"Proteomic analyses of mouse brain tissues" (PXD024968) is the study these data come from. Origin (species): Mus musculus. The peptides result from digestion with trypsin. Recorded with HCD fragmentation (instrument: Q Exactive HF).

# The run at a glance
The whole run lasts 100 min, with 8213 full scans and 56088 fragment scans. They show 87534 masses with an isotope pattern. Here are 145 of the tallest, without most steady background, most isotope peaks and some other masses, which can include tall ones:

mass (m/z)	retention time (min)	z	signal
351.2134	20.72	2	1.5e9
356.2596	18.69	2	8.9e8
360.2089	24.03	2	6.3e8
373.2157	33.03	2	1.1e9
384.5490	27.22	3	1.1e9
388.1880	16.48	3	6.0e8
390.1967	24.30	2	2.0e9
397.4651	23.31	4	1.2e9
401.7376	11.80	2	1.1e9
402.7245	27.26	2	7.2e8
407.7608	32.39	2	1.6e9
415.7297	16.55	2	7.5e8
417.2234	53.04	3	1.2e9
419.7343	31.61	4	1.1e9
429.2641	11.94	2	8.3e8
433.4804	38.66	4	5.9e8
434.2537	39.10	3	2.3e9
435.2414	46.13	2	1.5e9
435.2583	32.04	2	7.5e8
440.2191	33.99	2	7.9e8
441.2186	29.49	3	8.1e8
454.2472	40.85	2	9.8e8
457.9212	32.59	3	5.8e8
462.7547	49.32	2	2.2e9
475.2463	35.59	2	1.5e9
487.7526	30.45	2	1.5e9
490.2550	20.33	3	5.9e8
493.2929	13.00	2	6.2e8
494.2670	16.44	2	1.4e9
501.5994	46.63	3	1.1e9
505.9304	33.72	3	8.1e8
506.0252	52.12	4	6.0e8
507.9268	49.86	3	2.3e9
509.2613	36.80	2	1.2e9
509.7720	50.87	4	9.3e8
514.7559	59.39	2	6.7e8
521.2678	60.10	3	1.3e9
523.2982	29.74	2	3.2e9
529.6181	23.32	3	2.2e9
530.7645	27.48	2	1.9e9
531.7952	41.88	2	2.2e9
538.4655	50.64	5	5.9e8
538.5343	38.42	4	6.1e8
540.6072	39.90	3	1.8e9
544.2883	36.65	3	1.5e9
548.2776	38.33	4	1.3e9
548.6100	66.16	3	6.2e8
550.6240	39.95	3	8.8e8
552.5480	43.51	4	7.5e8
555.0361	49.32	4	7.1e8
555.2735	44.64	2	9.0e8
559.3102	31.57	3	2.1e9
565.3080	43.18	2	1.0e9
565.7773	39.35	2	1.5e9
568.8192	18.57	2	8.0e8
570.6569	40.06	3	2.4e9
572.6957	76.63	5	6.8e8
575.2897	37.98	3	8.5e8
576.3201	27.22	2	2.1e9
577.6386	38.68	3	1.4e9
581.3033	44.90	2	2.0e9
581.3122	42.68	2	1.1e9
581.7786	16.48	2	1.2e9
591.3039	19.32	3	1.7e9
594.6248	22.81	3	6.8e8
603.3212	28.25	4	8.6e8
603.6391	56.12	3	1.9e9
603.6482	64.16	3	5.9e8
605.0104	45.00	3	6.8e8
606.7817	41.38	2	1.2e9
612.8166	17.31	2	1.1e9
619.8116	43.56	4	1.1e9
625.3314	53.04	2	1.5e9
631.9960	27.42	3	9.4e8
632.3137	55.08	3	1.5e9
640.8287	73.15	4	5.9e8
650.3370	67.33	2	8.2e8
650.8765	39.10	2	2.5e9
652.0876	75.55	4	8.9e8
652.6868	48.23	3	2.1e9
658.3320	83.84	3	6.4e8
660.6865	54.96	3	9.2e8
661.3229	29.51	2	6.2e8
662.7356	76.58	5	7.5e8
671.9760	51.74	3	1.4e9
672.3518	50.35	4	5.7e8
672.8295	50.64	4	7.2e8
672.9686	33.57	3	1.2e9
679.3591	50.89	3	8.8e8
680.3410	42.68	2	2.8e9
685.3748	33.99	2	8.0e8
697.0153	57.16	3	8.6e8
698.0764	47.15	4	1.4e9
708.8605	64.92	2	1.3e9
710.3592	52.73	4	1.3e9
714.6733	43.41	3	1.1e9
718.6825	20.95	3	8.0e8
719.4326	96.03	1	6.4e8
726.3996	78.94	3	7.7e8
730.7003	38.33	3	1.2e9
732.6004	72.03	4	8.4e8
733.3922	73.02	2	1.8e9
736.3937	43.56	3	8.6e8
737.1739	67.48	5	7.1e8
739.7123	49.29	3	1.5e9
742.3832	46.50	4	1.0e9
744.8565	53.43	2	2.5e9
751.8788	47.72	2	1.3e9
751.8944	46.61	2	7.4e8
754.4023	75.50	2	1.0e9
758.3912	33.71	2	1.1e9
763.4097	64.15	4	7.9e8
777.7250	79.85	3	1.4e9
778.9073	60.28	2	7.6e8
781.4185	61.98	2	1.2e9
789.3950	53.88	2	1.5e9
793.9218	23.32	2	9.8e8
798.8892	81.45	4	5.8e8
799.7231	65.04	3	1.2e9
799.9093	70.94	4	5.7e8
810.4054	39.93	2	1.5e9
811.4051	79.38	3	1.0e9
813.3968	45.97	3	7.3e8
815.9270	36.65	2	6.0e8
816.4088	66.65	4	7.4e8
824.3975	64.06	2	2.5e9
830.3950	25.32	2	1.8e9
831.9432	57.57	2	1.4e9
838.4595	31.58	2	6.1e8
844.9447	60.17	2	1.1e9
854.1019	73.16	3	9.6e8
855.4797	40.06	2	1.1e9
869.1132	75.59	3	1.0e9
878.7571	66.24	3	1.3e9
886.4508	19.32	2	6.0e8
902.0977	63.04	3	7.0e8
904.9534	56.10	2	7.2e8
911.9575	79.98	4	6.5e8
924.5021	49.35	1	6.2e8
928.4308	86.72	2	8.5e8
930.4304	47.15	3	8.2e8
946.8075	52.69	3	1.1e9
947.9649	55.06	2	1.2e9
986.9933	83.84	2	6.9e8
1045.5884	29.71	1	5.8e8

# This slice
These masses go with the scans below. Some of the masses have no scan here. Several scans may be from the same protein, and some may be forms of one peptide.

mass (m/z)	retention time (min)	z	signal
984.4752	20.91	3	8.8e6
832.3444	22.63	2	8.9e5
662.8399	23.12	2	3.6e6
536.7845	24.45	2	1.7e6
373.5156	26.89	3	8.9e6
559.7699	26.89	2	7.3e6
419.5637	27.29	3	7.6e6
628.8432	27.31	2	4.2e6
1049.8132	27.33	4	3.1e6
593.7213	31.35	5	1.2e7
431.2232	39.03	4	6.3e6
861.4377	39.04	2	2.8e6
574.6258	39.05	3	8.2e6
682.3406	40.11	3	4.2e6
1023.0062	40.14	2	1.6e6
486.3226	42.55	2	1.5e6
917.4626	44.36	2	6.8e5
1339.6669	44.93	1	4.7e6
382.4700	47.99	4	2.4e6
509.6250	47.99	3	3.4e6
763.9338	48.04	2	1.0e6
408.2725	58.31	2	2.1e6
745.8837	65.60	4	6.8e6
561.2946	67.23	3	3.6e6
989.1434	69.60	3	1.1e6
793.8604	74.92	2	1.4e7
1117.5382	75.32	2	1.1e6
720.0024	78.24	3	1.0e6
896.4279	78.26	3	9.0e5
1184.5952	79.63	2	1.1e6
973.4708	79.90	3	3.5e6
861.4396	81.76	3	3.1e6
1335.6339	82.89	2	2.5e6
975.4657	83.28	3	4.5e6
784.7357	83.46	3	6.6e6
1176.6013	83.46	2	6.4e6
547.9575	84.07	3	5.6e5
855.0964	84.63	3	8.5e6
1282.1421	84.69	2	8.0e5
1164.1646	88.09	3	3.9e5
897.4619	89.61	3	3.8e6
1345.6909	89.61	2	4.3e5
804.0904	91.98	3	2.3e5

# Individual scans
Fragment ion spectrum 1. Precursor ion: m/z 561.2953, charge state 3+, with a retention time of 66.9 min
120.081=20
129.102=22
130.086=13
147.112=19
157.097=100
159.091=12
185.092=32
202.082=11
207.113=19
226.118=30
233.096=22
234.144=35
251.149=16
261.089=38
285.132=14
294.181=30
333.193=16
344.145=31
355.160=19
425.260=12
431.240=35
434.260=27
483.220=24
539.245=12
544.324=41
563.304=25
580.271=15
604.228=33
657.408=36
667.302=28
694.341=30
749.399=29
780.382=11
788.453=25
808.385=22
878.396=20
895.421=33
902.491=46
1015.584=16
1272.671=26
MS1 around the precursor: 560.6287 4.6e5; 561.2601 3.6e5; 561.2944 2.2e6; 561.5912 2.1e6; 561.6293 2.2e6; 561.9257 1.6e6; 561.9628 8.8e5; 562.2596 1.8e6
Peak identities: 147.112 (y1), 294.181 (y2), 431.240 (y3), 544.324 (y4), 657.408 (y5), 788.453 (y6), 902.491 (y7), 1015.584 (y8), 1272.671 (y10), 749.399 (y12²⁺), 185.092 (b2), 539.245 (b5), 667.302 (b6), 780.382 (b7), 129.102 (y1-H2O), 130.086 (y1-NH3), 157.097 (a2), 226.118 (PQ internal), 251.149 (LH internal), 285.132 (HF internal), 355.160 (PQE internal), 483.220 (PQEQ internal), 580.271 (PPQEQ internal), 120.081 (F immonium)
Best match: SPPQEQINMLLHFK
Match probability: 0.99
Likely also present: MEIDDLASNMETVSK, 3+, precursor 561.59. Ions: 234.144 (y2), 261.089 (b2), 434.260 (y4), 563.304 (y5), 604.228 (b5), 694.341 (y6), 808.385 (y7), 895.421 (y8)

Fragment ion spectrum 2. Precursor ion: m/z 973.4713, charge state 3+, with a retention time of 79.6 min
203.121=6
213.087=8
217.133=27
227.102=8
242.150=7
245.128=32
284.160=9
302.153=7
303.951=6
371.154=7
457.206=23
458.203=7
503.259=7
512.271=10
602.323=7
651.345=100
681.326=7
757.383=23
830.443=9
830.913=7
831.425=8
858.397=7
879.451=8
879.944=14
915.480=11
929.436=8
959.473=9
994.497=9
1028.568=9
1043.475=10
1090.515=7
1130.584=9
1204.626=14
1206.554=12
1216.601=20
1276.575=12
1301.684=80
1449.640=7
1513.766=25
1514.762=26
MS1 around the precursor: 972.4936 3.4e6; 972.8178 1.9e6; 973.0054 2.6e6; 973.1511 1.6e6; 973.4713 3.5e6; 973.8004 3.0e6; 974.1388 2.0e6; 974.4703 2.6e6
Peak identities: 512.271 (y4), 858.397 (y7), 929.436 (y8), 1043.475 (y9), 1206.554 (y10), 1449.640 (y12), 1130.584 (b11)
Best match: LAAAM[+15.9949]PVAFLEPELNEYNAC[+57.0215]SVYTTK
Match probability: 0.90

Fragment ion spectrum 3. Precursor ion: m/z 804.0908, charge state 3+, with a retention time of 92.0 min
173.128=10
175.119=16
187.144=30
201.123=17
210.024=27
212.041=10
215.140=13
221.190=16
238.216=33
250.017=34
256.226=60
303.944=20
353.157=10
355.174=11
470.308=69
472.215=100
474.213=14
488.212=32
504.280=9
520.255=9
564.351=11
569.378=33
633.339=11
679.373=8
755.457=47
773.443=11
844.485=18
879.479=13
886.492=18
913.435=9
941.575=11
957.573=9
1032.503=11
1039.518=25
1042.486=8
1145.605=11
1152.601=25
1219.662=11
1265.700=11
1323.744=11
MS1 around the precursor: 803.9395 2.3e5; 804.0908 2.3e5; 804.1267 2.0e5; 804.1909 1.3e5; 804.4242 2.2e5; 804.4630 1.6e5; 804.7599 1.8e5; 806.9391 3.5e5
Peak identities: 175.119 (y1), 564.351 (y4), 679.373 (y5), 879.479 (y7), 1039.518 (y8), 520.255 (y8²⁺), 1152.601 (y9), 1265.700 (y10), 633.339 (y10²⁺), 1032.503 (b10)
Best match: TQTGNTTTINIIIC[+57.0215]TVDYLLR
Match probability: 0.90

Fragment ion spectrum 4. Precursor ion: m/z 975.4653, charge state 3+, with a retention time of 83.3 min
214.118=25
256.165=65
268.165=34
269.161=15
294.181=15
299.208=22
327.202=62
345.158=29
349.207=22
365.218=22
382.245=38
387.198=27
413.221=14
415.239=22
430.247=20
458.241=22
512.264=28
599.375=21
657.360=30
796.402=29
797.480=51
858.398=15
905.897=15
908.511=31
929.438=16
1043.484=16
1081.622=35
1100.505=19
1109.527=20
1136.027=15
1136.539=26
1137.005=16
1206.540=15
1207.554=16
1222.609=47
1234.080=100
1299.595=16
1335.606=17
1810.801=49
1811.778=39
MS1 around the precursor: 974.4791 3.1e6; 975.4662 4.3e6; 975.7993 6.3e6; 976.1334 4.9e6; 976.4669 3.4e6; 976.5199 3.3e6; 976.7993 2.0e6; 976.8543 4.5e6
Compared with scan 2, this peptide measures about 5.98 Da heavier. Recurring here: scan 2's y4, y7, y8, y9 and y10.
Peak identities: 349.207 (y3), 512.264 (y4), 858.398 (y7), 929.438 (y8), 1043.484 (y9), 1206.540 (y10), 1335.606 (y11), 1810.801 (y15), 905.897 (y15²⁺), 1100.505 (y18²⁺), 1136.027 (y19²⁺), 1234.080 (y21²⁺), 1299.595 (y22²⁺), 256.165 (b3), 327.202 (b4), 458.241 (b5), 299.208 (a4), 430.247 (a5), 214.118 (AAA internal), 268.165 (PVA internal), 345.158 (AAAM internal), 657.360 (PVAFLE internal), 1207.554 (y10+i)
Best match: LAAAMPVAFLEPELNEYNAC[+57.0215]SVYTTK with a sodium ion in place of a proton (+21.982 Da) (unlocalised)
Match probability: 0.90

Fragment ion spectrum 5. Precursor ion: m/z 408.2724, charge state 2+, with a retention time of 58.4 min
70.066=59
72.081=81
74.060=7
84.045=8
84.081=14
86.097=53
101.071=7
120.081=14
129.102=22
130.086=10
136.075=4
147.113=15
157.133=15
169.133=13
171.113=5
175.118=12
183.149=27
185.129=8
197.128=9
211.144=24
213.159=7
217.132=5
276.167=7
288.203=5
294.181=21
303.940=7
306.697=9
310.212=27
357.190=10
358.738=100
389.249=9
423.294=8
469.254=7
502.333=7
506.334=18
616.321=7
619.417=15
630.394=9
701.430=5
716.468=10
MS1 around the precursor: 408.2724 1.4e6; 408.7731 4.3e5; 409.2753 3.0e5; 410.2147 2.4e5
Peak identities: 147.113 (y1), 294.181 (y2), 506.334 (y4), 619.417 (y5), 716.468 (y6), 358.738 (y6²⁺), 197.128 (b2), 310.212 (b3), 129.102 (y1-H2O), 130.086 (y1-NH3), 169.133 (a2), 183.149 (PL-CO internal), 211.144 (PL internal), 213.159 (LV internal), 423.294 (PLVI internal), 70.066 (P immonium), 72.081 (V immonium), 84.081 (K-NH3 immonium), 86.097 (L/I immonium), 120.081 (F immonium)
Best match: VPLVIFK
Match probability: 0.99

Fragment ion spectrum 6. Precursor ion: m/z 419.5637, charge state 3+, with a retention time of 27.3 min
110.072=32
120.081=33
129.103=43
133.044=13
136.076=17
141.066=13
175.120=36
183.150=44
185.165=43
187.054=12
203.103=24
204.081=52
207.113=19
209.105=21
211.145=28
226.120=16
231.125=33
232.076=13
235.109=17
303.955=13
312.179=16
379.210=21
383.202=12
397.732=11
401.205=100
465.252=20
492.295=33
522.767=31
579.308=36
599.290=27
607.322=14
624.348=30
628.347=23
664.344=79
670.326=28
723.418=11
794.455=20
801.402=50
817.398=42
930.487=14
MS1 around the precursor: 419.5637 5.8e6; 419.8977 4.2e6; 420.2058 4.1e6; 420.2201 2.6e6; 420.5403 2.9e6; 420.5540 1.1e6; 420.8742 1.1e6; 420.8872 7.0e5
Peak identities: 175.120 (y1), 379.210 (y3), 492.295 (y4), 607.322 (y5), 664.344 (y6), 801.402 (y7), 401.205 (y7²⁺), 465.252 (y8²⁺), 522.767 (y9²⁺), 579.308 (y10²⁺), 383.202 (b7²⁺), 185.165 (a2), 110.072 (H immonium), 120.081 (F immonium)
Best match: VLDKHGDIFGR
Match probability: 0.99
Likely also present: C[+57.0215]APLFAGTEHR, 3+, precursor 420.21. Ions: 232.076 (b2), 312.179 (y2), 599.290 (y5), 670.326 (y6), 817.398 (y7), 930.487 (y8)

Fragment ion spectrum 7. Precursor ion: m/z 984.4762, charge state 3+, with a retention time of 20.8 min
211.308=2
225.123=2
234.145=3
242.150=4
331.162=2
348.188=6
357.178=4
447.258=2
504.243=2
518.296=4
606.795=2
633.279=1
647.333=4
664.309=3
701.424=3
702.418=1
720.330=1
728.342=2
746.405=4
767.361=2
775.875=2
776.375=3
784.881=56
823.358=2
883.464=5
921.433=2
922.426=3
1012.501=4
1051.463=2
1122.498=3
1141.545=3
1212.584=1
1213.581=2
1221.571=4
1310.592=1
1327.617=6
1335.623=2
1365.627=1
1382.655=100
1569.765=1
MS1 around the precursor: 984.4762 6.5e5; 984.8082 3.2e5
Peak identities: 234.145 (y2), 348.188 (y3), 720.330 (y7), 1310.592 (y13), 331.162 (y3-NH3)
Best match: ESGPPHMKSFVTRVSVGEFSAEGEGNSK with an M+1 precursor
Match probability: 0.30

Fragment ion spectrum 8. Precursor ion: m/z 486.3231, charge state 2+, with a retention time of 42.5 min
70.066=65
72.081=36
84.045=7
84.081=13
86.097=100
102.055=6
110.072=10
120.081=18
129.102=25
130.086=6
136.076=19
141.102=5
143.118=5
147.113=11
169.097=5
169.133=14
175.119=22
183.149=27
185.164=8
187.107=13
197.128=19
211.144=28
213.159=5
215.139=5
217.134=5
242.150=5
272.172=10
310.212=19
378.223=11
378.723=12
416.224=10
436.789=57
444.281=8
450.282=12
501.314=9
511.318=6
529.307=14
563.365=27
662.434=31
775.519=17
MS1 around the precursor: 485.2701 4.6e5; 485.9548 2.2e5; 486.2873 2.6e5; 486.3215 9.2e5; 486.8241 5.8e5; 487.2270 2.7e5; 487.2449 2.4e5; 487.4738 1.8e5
Against scan 5, this peptide measures about 156.10 Da heavier. Shared peaks include that scan's b2 and b3. Moved by the same mass, divided by the ion's charge: scan 5's y2 to 450.282 (y3 here), y4 to 662.434 (y5 here), y5 to 775.519 (y6 here), y6²⁺ to 436.789 (y7²⁺ here).
Peak identities: 175.119 (y1), 450.282 (y3), 563.365 (y4), 662.434 (y5), 775.519 (y6), 436.789 (y7²⁺), 197.128 (b2), 310.212 (b3), 169.133 (a2), 183.149 (PL-CO internal), 185.164 (LV-CO internal), 211.144 (PL internal), 213.159 (LV internal), 70.066 (P immonium), 72.081 (V immonium), 84.081 (K-NH3 immonium), 86.097 (L/I immonium), 120.081 (F immonium)
Best match: VPLVIFKR
Match probability: 0.99

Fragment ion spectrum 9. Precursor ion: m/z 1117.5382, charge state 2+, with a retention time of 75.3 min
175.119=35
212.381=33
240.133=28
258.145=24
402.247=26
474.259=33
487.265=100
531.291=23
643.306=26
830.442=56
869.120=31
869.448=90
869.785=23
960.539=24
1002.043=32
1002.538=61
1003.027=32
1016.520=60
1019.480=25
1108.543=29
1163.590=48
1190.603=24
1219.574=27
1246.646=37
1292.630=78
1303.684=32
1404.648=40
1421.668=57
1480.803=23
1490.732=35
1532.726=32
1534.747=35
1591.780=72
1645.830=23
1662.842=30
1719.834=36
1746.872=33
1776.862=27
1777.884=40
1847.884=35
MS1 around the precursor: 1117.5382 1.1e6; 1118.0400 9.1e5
Peak identities: 175.119 (y1), 402.247 (y3), 531.291 (y4), 830.442 (y7), 1016.520 (y8), 1163.590 (y9), 1292.630 (y10), 1421.668 (y11), 1534.747 (y12), 1591.780 (y13), 1719.834 (y15), 1776.862 (y16), 1847.884 (y17), 258.145 (b2), 643.306 (b7), 1404.648 (b13), 240.133 (b2-H2O), 1108.543 (parent-H2O²⁺)
Best match: KEEAGGAGLEEFWGELEVQR
Match probability: 0.99

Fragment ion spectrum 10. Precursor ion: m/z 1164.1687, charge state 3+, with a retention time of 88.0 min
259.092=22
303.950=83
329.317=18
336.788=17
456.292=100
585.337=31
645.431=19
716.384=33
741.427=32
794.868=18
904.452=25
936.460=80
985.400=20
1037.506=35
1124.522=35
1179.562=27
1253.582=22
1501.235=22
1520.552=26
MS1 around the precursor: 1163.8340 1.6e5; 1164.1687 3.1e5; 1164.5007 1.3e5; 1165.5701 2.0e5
Peak identities: 456.292 (y4), 585.337 (y5), 716.384 (y6), 936.460 (y8), 1037.506 (y9), 1124.522 (y10), 1253.582 (y11), 1520.552 (b14), 259.092 (EE internal)
Best match: AGEEVEGDEDENM[+15.9949]VYYFLEESTGYMEPALR with an M+2 precursor
Match probability: 0.85

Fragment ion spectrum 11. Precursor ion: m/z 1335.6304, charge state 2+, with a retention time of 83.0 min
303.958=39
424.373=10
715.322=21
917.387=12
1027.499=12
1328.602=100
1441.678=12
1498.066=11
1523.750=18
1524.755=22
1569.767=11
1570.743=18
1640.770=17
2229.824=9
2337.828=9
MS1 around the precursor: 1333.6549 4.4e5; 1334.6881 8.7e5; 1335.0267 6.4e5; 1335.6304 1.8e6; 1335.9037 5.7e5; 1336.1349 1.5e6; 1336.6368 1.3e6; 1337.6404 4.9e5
Peak identities: 1328.602 (y12), 1441.678 (y13), 1569.767 (y15), 1640.770 (y16), 917.387 (b8), 715.322 (PC[+57.0215]LC[+57.0215]AI internal)
Best match: IAMPC[+57.0215]LC[+57.0215]AIAGALPPDYVDASYSSK
Match probability: 0.60

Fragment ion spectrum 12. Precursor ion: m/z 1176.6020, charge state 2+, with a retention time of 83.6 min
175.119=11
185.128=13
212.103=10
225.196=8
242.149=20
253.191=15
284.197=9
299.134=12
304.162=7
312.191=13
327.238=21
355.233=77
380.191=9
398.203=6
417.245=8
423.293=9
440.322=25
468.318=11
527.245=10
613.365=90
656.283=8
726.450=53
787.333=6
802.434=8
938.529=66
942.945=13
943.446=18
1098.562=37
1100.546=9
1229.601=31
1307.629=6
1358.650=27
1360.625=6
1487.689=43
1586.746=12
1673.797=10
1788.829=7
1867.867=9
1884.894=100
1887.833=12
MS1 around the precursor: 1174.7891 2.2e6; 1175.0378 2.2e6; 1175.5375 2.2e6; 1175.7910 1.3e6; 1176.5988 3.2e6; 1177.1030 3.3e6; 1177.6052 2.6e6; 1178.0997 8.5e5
Peak identities: 175.119 (y1), 304.162 (y2), 417.245 (y3), 613.365 (y5), 726.450 (y6), 938.529 (y8), 1098.562 (y9), 1229.601 (y10), 1358.650 (y11), 1487.689 (y12), 1586.746 (y13), 1673.797 (y14), 1884.894 (y16), 942.945 (y16²⁺), 185.128 (b2), 355.233 (b4), 468.318 (b5), 1867.867 (y16-NH3), 327.238 (a4), 440.322 (a5), 212.103 (PN internal), 284.197 (ILG internal), 299.134 (PNS internal), 398.203 (PNSV internal), 423.293 (IPVL internal), 527.245 (PNSVE internal), 656.283 (PNSVEE internal), 943.446 (y16²⁺+i)
Best match: AILGLPNSVEEMC[+57.0215]PDIPVLER
Match probability: 0.98

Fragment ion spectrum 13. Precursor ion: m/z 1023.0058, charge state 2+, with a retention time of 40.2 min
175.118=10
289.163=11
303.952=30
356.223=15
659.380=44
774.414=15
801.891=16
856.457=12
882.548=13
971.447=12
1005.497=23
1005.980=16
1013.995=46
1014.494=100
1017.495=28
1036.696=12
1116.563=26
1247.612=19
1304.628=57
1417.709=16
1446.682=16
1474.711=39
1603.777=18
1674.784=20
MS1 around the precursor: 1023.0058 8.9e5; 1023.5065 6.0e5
Peak identities: 175.118 (y1), 289.163 (y2), 659.380 (y6), 774.414 (y7), 1017.495 (y9), 1116.563 (y10), 1247.612 (y11), 1304.628 (y12), 1417.709 (y13), 1474.711 (y14), 1603.777 (y15), 1674.784 (y16), 1013.995 (parent-H2O²⁺), 1014.494 (parent-NH3²⁺)
Best match: QNKAEGLGMVNEDGTVINR
Match probability: 0.99

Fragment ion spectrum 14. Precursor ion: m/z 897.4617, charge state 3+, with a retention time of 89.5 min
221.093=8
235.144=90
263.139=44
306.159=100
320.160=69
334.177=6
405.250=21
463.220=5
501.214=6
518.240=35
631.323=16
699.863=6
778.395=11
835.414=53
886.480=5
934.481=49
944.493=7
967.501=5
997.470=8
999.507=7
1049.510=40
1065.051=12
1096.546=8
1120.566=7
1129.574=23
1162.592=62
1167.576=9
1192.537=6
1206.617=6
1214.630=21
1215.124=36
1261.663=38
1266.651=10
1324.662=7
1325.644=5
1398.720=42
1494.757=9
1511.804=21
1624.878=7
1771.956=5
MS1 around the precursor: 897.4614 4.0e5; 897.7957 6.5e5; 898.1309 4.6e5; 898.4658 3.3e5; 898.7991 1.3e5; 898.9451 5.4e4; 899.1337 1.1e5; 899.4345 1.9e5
Peak identities: 306.159 (y2), 518.240 (y4), 631.323 (y5), 778.395 (y6), 835.414 (y7), 934.481 (y8), 1049.510 (y9), 1162.592 (y10), 1261.663 (y11), 1398.720 (y12), 699.863 (y12²⁺), 1511.804 (y13), 1624.878 (y14), 1771.956 (y15), 886.480 (y15²⁺), 1065.051 (y18²⁺), 1129.574 (y19²⁺), 1214.630 (y21²⁺), 263.139 (b2), 320.160 (b3), 501.214 (y4-NH3), 999.507 (y17-NH3²⁺), 1120.566 (y19-H2O²⁺), 235.144 (a2), 221.093 (YG internal), 334.177 (YGI internal), 463.220 (YGIE internal), 1215.124 (y21²⁺+i)
Best match: VYGIENQDFLLHVLDVGFLPDMR
Match probability: 0.99

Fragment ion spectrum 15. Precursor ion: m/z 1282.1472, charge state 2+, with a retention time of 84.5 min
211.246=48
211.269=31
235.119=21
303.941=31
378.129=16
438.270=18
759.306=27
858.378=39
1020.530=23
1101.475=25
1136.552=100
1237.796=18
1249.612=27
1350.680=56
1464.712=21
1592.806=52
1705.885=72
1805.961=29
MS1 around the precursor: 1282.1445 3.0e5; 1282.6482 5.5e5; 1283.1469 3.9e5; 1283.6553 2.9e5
Peak identities: 1136.552 (y9), 1350.680 (y11), 1592.806 (y13), 1705.885 (y14), 759.306 (b6), 858.378 (b7), 235.119 (PH internal)
Best match: YTEMPHVIEITLPMLC[+57.0215]SYLPR
Match probability: 0.90

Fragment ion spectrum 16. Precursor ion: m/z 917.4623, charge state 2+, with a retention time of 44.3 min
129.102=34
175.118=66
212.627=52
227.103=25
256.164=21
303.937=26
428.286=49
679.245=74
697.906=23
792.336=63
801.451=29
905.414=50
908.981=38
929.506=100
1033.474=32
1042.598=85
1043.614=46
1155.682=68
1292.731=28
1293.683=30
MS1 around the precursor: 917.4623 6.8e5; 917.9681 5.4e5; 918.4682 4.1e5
Peak identities: 175.118 (y1), 801.451 (y8), 929.506 (y9), 1042.598 (y10), 1155.682 (y11), 1292.731 (y12), 679.245 (b6), 792.336 (b7), 905.414 (b8), 1033.474 (b9), 227.103 (PE internal)
Best match: C[+39.9949]APETHLIQAGKGEALR
Match probability: 0.35

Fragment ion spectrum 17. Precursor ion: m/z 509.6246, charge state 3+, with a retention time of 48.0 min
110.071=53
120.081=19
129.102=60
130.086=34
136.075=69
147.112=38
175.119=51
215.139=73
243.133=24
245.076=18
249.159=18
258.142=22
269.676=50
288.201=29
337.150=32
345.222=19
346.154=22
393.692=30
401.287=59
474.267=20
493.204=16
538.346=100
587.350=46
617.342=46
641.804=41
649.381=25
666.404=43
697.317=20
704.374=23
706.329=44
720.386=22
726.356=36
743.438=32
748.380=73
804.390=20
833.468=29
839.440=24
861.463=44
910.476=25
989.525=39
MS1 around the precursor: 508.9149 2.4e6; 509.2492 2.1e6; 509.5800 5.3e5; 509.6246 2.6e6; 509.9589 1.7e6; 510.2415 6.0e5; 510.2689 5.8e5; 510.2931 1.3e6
Peak identities: 175.119 (y1), 288.201 (y2), 401.287 (y3), 538.346 (y4), 269.676 (y4²⁺), 666.404 (y5), 617.342 (b5), 748.380 (b6), 861.463 (b7), 989.525 (b8), 649.381 (y5-NH3), 249.159 (a2), 720.386 (a6), 833.468 (a7), 110.071 (H immonium), 136.075 (Y immonium)
Best match: YIRPSMLQHLLR
Match probability: 0.99

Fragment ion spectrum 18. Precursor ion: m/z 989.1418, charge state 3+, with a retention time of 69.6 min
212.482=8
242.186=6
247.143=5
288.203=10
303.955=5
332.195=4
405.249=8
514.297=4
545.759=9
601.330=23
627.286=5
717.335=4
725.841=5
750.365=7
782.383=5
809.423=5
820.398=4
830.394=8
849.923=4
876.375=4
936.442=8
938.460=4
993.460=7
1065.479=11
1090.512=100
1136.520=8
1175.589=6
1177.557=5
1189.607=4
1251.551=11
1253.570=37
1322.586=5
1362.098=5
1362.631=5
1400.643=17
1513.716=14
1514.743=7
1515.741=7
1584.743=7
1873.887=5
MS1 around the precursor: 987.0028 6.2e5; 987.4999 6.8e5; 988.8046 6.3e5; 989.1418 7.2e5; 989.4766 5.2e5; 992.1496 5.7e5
Peak identities: nothing assigned
Best match: not identified

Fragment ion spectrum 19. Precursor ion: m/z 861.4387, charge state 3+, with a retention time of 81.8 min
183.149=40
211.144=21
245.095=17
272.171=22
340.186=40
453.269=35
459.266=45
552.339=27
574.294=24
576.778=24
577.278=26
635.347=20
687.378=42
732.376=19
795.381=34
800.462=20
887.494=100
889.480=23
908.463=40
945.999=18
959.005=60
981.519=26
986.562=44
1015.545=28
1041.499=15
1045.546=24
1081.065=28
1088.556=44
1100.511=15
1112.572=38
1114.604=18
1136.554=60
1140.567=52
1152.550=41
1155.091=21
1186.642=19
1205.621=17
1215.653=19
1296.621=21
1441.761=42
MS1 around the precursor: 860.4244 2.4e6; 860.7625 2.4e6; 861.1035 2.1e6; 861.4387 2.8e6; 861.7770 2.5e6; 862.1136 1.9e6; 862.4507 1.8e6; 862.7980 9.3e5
Peak identities: 272.171 (y2), 635.347 (y5), 795.381 (y6), 908.463 (y7), 1152.550 (y9), 576.778 (y9²⁺), 1100.511 (b9), 1088.556 (y9-CH4SO), 1296.621 (b11-H2O), 577.278 (y9²⁺+i)
Best match: YTEMPHVIEITLPM[+15.9949]LC[+57.0215]SYLPR with an M+3 precursor
Match probability: 0.85

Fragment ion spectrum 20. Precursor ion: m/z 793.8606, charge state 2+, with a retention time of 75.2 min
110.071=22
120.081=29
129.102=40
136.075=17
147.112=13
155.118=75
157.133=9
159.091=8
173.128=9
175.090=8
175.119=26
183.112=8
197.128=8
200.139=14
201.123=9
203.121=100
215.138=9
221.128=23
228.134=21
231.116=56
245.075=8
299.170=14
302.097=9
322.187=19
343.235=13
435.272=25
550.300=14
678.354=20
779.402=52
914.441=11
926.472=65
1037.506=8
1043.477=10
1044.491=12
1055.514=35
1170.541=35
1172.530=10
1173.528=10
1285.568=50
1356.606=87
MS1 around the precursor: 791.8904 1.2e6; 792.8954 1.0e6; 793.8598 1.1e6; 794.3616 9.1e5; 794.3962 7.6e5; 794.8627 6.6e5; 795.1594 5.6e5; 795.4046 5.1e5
Peak identities: 175.119 (y1), 322.187 (y2), 435.272 (y3), 550.300 (y4), 678.354 (y5), 779.402 (y6), 926.472 (y7), 1055.514 (y8), 1170.541 (y9), 1285.568 (y10), 1356.606 (y11), 231.116 (b2), 1037.506 (y8-H2O), 203.121 (a2), 245.075 (DE internal), 302.097 (ADD internal), 120.081 (F immonium)
Best match: VMADDEFTQDLFR
Match probability: 0.99

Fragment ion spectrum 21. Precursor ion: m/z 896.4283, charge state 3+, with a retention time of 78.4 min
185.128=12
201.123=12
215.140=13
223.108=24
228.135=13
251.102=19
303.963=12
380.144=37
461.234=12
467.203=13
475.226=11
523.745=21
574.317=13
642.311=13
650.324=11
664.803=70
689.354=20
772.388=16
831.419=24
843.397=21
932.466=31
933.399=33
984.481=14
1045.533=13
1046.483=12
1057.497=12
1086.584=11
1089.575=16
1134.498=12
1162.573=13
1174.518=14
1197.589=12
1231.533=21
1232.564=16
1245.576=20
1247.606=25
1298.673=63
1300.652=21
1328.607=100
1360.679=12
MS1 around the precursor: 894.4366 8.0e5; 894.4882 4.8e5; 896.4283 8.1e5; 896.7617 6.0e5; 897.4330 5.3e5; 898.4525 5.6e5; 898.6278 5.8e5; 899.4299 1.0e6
Peak identities: 642.311 (y6), 1134.498 (y10), 1231.533 (y11), 1328.607 (y12), 664.803 (y12²⁺), 185.128 (b2), 933.399 (b8), 1046.483 (b9), 1245.576 (b12)
Best match: IAM[+15.9949]PC[+57.0215]LC[+57.0215]AIAGALPPDYVDASYSSK with an M+1 precursor
Match probability: 0.85

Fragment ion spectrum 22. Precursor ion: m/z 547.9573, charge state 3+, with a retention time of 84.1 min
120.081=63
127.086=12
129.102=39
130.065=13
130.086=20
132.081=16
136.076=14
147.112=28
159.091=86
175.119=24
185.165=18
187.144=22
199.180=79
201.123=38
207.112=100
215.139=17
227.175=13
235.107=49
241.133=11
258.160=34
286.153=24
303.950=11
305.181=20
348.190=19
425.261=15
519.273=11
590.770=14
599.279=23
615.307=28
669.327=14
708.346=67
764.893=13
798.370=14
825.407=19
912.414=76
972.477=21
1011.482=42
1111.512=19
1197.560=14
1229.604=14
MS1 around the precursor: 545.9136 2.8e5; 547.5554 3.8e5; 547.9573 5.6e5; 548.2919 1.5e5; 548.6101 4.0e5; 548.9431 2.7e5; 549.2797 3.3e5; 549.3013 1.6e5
Peak identities: 147.112 (y1), 305.181 (y3), 825.407 (y9), 972.477 (y10), 1229.604 (y13), 615.307 (y13²⁺), 708.346 (y14²⁺), 764.893 (y15²⁺), 227.175 (b2), 129.102 (y1-H2O), 130.086 (y1-NH3), 201.123 (y2-NH3), 199.180 (a2), 348.190 (SLF internal), 120.081 (F immonium), 159.091 (W immonium)
Best match: LLWGSLFGGGLVDSAK with a sodium ion in place of a proton (+21.982 Da) (unlocalised)
Match probability: 0.40

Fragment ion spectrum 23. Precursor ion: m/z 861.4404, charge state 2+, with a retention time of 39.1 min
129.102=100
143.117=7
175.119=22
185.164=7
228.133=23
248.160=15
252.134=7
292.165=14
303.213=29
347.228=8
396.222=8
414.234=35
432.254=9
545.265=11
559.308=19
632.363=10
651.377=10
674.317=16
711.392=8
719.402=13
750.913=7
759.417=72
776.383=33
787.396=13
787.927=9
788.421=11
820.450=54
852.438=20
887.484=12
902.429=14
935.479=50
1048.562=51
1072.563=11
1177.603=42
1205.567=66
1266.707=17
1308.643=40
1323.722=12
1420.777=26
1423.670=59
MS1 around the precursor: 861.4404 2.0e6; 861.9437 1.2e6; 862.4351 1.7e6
Peak identities: 175.119 (y1), 303.213 (y2), 432.254 (y3), 719.402 (y6), 820.450 (y7), 935.479 (y8), 1048.562 (y9), 1177.603 (y10), 1308.643 (y11), 1423.670 (y12), 776.383 (y13²⁺), 414.234 (b4), 674.317 (b6), 787.396 (b7), 902.429 (b8), 396.222 (b4-H2O), 143.117 (a2), 852.438 (parent-H2O²⁺)
Best match: GLKDMELDTSSIEKR
Match probability: 0.99
Likely also present: FGPPGPPGKPEISNVTK, 2+, precursor 861.46. Ions: 248.160 (y2), 347.228 (y3), 887.484 (y8), 1266.707 (y12), 1323.722 (y13), 1420.777 (y14)

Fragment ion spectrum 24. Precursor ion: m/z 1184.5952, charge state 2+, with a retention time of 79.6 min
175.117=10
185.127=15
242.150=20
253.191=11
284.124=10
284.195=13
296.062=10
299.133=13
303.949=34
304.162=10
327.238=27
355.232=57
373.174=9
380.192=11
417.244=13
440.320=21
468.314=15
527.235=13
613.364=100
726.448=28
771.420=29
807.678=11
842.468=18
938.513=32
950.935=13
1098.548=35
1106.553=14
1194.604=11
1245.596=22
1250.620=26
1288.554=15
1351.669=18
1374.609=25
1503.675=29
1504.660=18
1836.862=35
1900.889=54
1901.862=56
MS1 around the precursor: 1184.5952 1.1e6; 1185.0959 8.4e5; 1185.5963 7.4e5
Relative to scan 12, the neutral mass is about 15.99 Da heavier. Shared peaks include that scan's b5, y1, y2, y3, y5, y6, y8 and y9. Moved by the same mass, divided by the ion's charge: scan 12's y10 to 1245.596, y12 to 1503.675, y16 to 1900.889, y16²⁺ to 950.935.
Peak identities: 175.117 (y1), 304.162 (y2), 417.244 (y3), 613.364 (y5), 726.448 (y6), 938.513 (y8), 1098.548 (y9), 1245.596 (y10), 1503.675 (y12), 1900.889 (y16), 950.935 (y16²⁺), 185.127 (b2), 355.232 (b4), 468.314 (b5), 1836.862 (y16-CH4SO), 1106.553 (b11-NH3), 327.238 (a4), 440.320 (a5), 284.195 (ILG internal), 299.133 (PNS internal)
Best match: AILGLPNSVEEM[+15.9949]C[+57.0215]PDIPVLER
Match probability: 0.99

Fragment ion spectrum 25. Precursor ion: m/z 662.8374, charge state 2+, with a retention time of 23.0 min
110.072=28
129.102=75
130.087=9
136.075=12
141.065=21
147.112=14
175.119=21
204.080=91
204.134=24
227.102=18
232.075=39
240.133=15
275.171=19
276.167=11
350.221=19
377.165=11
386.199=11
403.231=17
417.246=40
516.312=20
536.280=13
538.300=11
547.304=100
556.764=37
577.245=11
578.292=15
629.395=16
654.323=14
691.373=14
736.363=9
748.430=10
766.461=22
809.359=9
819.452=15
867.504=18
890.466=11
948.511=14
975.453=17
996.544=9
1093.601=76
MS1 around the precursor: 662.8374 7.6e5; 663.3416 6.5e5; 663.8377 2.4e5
Peak identities: 147.112 (y1), 204.134 (y2), 275.171 (y3), 403.231 (y4), 516.312 (y5), 629.395 (y6), 766.461 (y7), 867.504 (y8), 996.544 (y9), 1093.601 (y10), 547.304 (y10²⁺), 232.075 (b2), 809.359 (b7), 129.102 (y1-H2O), 130.087 (y1-NH3), 386.199 (y4-NH3), 538.300 (y10-H2O²⁺), 204.080 (a2), 654.323 (parent-NH3²⁺), 227.102 (PE internal), 578.292 (PETHL internal), 691.373 (PETHLI internal), 110.072 (H immonium)
Best match: C[+57.0215]APETHLIQAGK
Match probability: 0.99
Likely also present: VLHGEVIAEKDD, 2+, precursor 662.84. Ions: 350.221 (b3), 377.165 (y3), 536.280 (b5), 577.245 (y5), 748.430 (b7), 948.511 (b9)

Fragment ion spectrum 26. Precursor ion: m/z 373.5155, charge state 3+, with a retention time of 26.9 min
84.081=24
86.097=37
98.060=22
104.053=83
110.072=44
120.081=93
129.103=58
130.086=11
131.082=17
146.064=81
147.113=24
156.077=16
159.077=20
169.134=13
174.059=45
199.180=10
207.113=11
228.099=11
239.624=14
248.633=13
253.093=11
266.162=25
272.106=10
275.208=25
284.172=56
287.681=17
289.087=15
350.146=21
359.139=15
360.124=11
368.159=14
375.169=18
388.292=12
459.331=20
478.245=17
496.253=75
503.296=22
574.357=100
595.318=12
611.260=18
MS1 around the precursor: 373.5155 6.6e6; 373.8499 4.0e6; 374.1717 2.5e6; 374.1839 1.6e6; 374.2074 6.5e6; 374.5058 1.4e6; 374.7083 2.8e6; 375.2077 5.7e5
Peak identities: 147.113 (y1), 284.172 (y2), 496.253 (y4), 248.633 (y4²⁺), 595.318 (y5), 129.103 (y1-H2O), 130.086 (y1-NH3), 266.162 (y2-H2O), 478.245 (y4-H2O), 239.624 (y4-H2O²⁺), 272.106 (b3-H2O), 359.139 (b4-H2O), 131.082 (SA-CO internal), 159.077 (SA internal), 253.093 (DH internal), 350.146 (PDH internal), 84.081 (K-NH3 immonium), 104.053 (M immonium), 110.072 (H immonium), 120.081 (F immonium)
Best match: MSASFVPDHK
Match probability: 0.90

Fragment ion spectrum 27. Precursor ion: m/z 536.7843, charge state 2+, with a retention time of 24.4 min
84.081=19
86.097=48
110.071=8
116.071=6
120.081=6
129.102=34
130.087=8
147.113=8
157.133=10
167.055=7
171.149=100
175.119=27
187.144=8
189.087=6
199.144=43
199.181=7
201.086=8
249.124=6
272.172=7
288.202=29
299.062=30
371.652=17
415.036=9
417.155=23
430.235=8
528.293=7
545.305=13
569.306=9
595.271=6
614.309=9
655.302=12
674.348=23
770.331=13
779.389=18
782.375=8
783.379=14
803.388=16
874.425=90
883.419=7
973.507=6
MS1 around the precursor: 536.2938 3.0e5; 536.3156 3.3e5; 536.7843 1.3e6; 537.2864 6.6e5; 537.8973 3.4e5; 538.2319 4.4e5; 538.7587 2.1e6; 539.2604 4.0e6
Peak identities: 175.119 (y1), 288.202 (y2), 545.305 (y4), 674.348 (y5), 803.388 (y6), 874.425 (y7), 199.144 (b2), 171.149 (a2), 201.086 (AE internal), 86.097 (L/I immonium)
Best match: VVAEEEQLR
Match probability: 0.99

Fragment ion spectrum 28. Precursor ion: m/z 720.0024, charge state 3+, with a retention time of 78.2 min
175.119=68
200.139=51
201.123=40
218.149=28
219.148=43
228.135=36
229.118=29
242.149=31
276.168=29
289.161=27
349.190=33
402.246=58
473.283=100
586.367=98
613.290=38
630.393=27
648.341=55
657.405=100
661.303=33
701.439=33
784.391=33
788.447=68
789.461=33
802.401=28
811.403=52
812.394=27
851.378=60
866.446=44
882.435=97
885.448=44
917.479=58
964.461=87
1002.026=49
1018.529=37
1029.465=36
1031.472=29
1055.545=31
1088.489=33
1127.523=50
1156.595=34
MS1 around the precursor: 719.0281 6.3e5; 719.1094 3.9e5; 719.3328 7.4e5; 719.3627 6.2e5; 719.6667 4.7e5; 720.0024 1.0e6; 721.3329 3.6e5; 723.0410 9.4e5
Peak identities: 218.149 (y2), 349.190 (y3), 648.341 (y6), 811.403 (y7), 882.435 (y8), 1029.465 (y9), 851.378 (b7), 964.461 (b8), 1127.523 (b9), 200.139 (y2-H2O), 201.123 (y2-NH3)
Best match: SKLDEDYLYM[+15.9949]AYADIMAK with an M+2 precursor
Match probability: 0.90

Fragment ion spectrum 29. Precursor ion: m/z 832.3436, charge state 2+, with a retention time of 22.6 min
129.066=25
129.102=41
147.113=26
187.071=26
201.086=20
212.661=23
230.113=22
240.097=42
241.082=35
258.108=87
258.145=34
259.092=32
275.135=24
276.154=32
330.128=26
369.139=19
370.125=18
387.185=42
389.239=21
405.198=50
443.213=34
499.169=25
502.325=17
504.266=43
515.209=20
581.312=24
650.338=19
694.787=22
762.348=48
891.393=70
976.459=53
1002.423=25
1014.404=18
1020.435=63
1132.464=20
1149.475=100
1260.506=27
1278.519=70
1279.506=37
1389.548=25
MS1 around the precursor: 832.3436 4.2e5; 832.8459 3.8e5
Peak identities: 147.113 (y1), 276.154 (y2), 405.198 (y3), 504.266 (y4), 762.348 (y6), 891.393 (y7), 1020.435 (y8), 1149.475 (y9), 1278.519 (y10), 129.066 (b2), 258.108 (b3), 515.209 (b5), 129.102 (y1-H2O), 258.145 (y2-H2O), 387.185 (y3-H2O), 1002.423 (y8-H2O), 1260.506 (y10-H2O), 1389.548 (y11-NH3), 694.787 (y11-H2O²⁺), 240.097 (b3-H2O), 369.139 (b4-NH3), 230.113 (a3), 187.071 (GE internal), 241.082 (EE-H2O internal), 259.092 (EE internal)
Best match: AGEQEEEEEEVEEK
Match probability: 0.99

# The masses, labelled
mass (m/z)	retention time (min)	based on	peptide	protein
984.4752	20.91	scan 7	ESGPPHMKSFVTRVSVGEFSAEGEGNSK with an M+1 precursor (only a guess)	-
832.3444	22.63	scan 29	AGEQEEEEEEVEEK	Ryr1
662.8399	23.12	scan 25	C[+57.0215]APETHLIQAGK	Ryr1
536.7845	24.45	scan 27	VVAEEEQLR	Ryr1
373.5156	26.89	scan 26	MSASFVPDHK	Ryr1
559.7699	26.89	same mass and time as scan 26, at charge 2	MSASFVPDHK	Ryr1
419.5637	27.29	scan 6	VLDKHGDIFGR	Ryr1
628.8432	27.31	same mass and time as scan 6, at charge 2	VLDKHGDIFGR	Ryr1
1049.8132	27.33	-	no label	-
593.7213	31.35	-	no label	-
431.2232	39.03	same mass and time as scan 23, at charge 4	GLKDMELDTSSIEKR	Ryr1
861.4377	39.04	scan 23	GLKDMELDTSSIEKR	Ryr1
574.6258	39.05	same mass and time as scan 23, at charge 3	GLKDMELDTSSIEKR	Ryr1
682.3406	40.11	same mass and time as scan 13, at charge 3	QNKAEGLGMVNEDGTVINR	Ryr1
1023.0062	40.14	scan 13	QNKAEGLGMVNEDGTVINR	Ryr1
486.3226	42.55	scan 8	VPLVIFKR	Ryr1 (or a close relative)
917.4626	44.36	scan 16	C[+39.9949]APETHLIQAGKGEALR (only a guess)	Ryr1, if the peptide is right
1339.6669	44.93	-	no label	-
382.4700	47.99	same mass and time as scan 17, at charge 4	YIRPSMLQHLLR	Ryr1
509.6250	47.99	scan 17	YIRPSMLQHLLR	Ryr1
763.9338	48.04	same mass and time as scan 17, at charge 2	YIRPSMLQHLLR	Ryr1
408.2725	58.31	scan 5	VPLVIFK	Ryr1 (or a close relative)
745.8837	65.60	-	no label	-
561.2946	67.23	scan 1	SPPQEQINMLLHFK	Ryr1
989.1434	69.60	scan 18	no label	-
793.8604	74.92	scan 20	VMADDEFTQDLFR	Ryr1
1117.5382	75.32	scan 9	KEEAGGAGLEEFWGELEVQR	Ryr1
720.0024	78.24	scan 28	SKLDEDYLYM[+15.9949]AYADIMAK with an M+2 precursor	Ryr1
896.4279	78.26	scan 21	IAM[+15.9949]PC[+57.0215]LC[+57.0215]AIAGALPPDYVDASYSSK with an M+1 precursor	Ryr1
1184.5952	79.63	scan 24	AILGLPNSVEEM[+15.9949]C[+57.0215]PDIPVLER	Ryr1
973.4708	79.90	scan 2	LAAAM[+15.9949]PVAFLEPELNEYNAC[+57.0215]SVYTTK	Ryr1
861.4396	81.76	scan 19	YTEMPHVIEITLPM[+15.9949]LC[+57.0215]SYLPR with an M+3 precursor	Ryr1
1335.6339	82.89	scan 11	IAMPC[+57.0215]LC[+57.0215]AIAGALPPDYVDASYSSK (uncertain)	Ryr1, if the peptide is right
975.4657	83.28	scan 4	LAAAMPVAFLEPELNEYNAC[+57.0215]SVYTTK with a sodium ion in place of a proton (+21.982 Da); the site is not settled	Ryr1
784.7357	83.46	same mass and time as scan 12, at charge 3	AILGLPNSVEEMC[+57.0215]PDIPVLER	Ryr1
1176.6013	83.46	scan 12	AILGLPNSVEEMC[+57.0215]PDIPVLER	Ryr1
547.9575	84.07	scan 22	LLWGSLFGGGLVDSAK plus a sodium ion in place of a proton (+21.982 Da), site not determined (only a guess)	Ryr1, if the peptide is right
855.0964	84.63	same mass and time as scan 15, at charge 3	YTEMPHVIEITLPMLC[+57.0215]SYLPR	Ryr1
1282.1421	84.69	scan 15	YTEMPHVIEITLPMLC[+57.0215]SYLPR	Ryr1
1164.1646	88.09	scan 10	AGEEVEGDEDENM[+15.9949]VYYFLEESTGYMEPALR with an M+2 precursor	Ryr1
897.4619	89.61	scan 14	VYGIENQDFLLHVLDVGFLPDMR	Ryr1
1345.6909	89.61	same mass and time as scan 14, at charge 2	VYGIENQDFLLHVLDVGFLPDMR	Ryr1
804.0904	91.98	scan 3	TQTGNTTTINIIIC[+57.0215]TVDYLLR	Ryr1

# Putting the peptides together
- Scans 1, 2, 3, 4, 5, 6, 8, 9, 10, 12, 13, 14, 15, 17, 19, 20, 21, 23, 24, 25, 26, 27, 28 and 29: 21 peptides of Ryanodine receptor 1 (Ryr1, E9PZQ0). These scans cover residues 2001-2014, 2437-2448, 2491-2500, 2510-2532, 2614-2625, 2699-2723, 2941-2955, 3198-3223, 3229-3249, 3264-3284, 3373-3381, 3681-3694, 3715-3732, 3853-3871, 3877-3889, 3908-3928, 4527-4546, 4613-4642, 4664-4671 and 4722-4732 of its 5035 residues. 2 of the peptides could also come from a close relative. Scans 11, 16 and 22 may belong here too.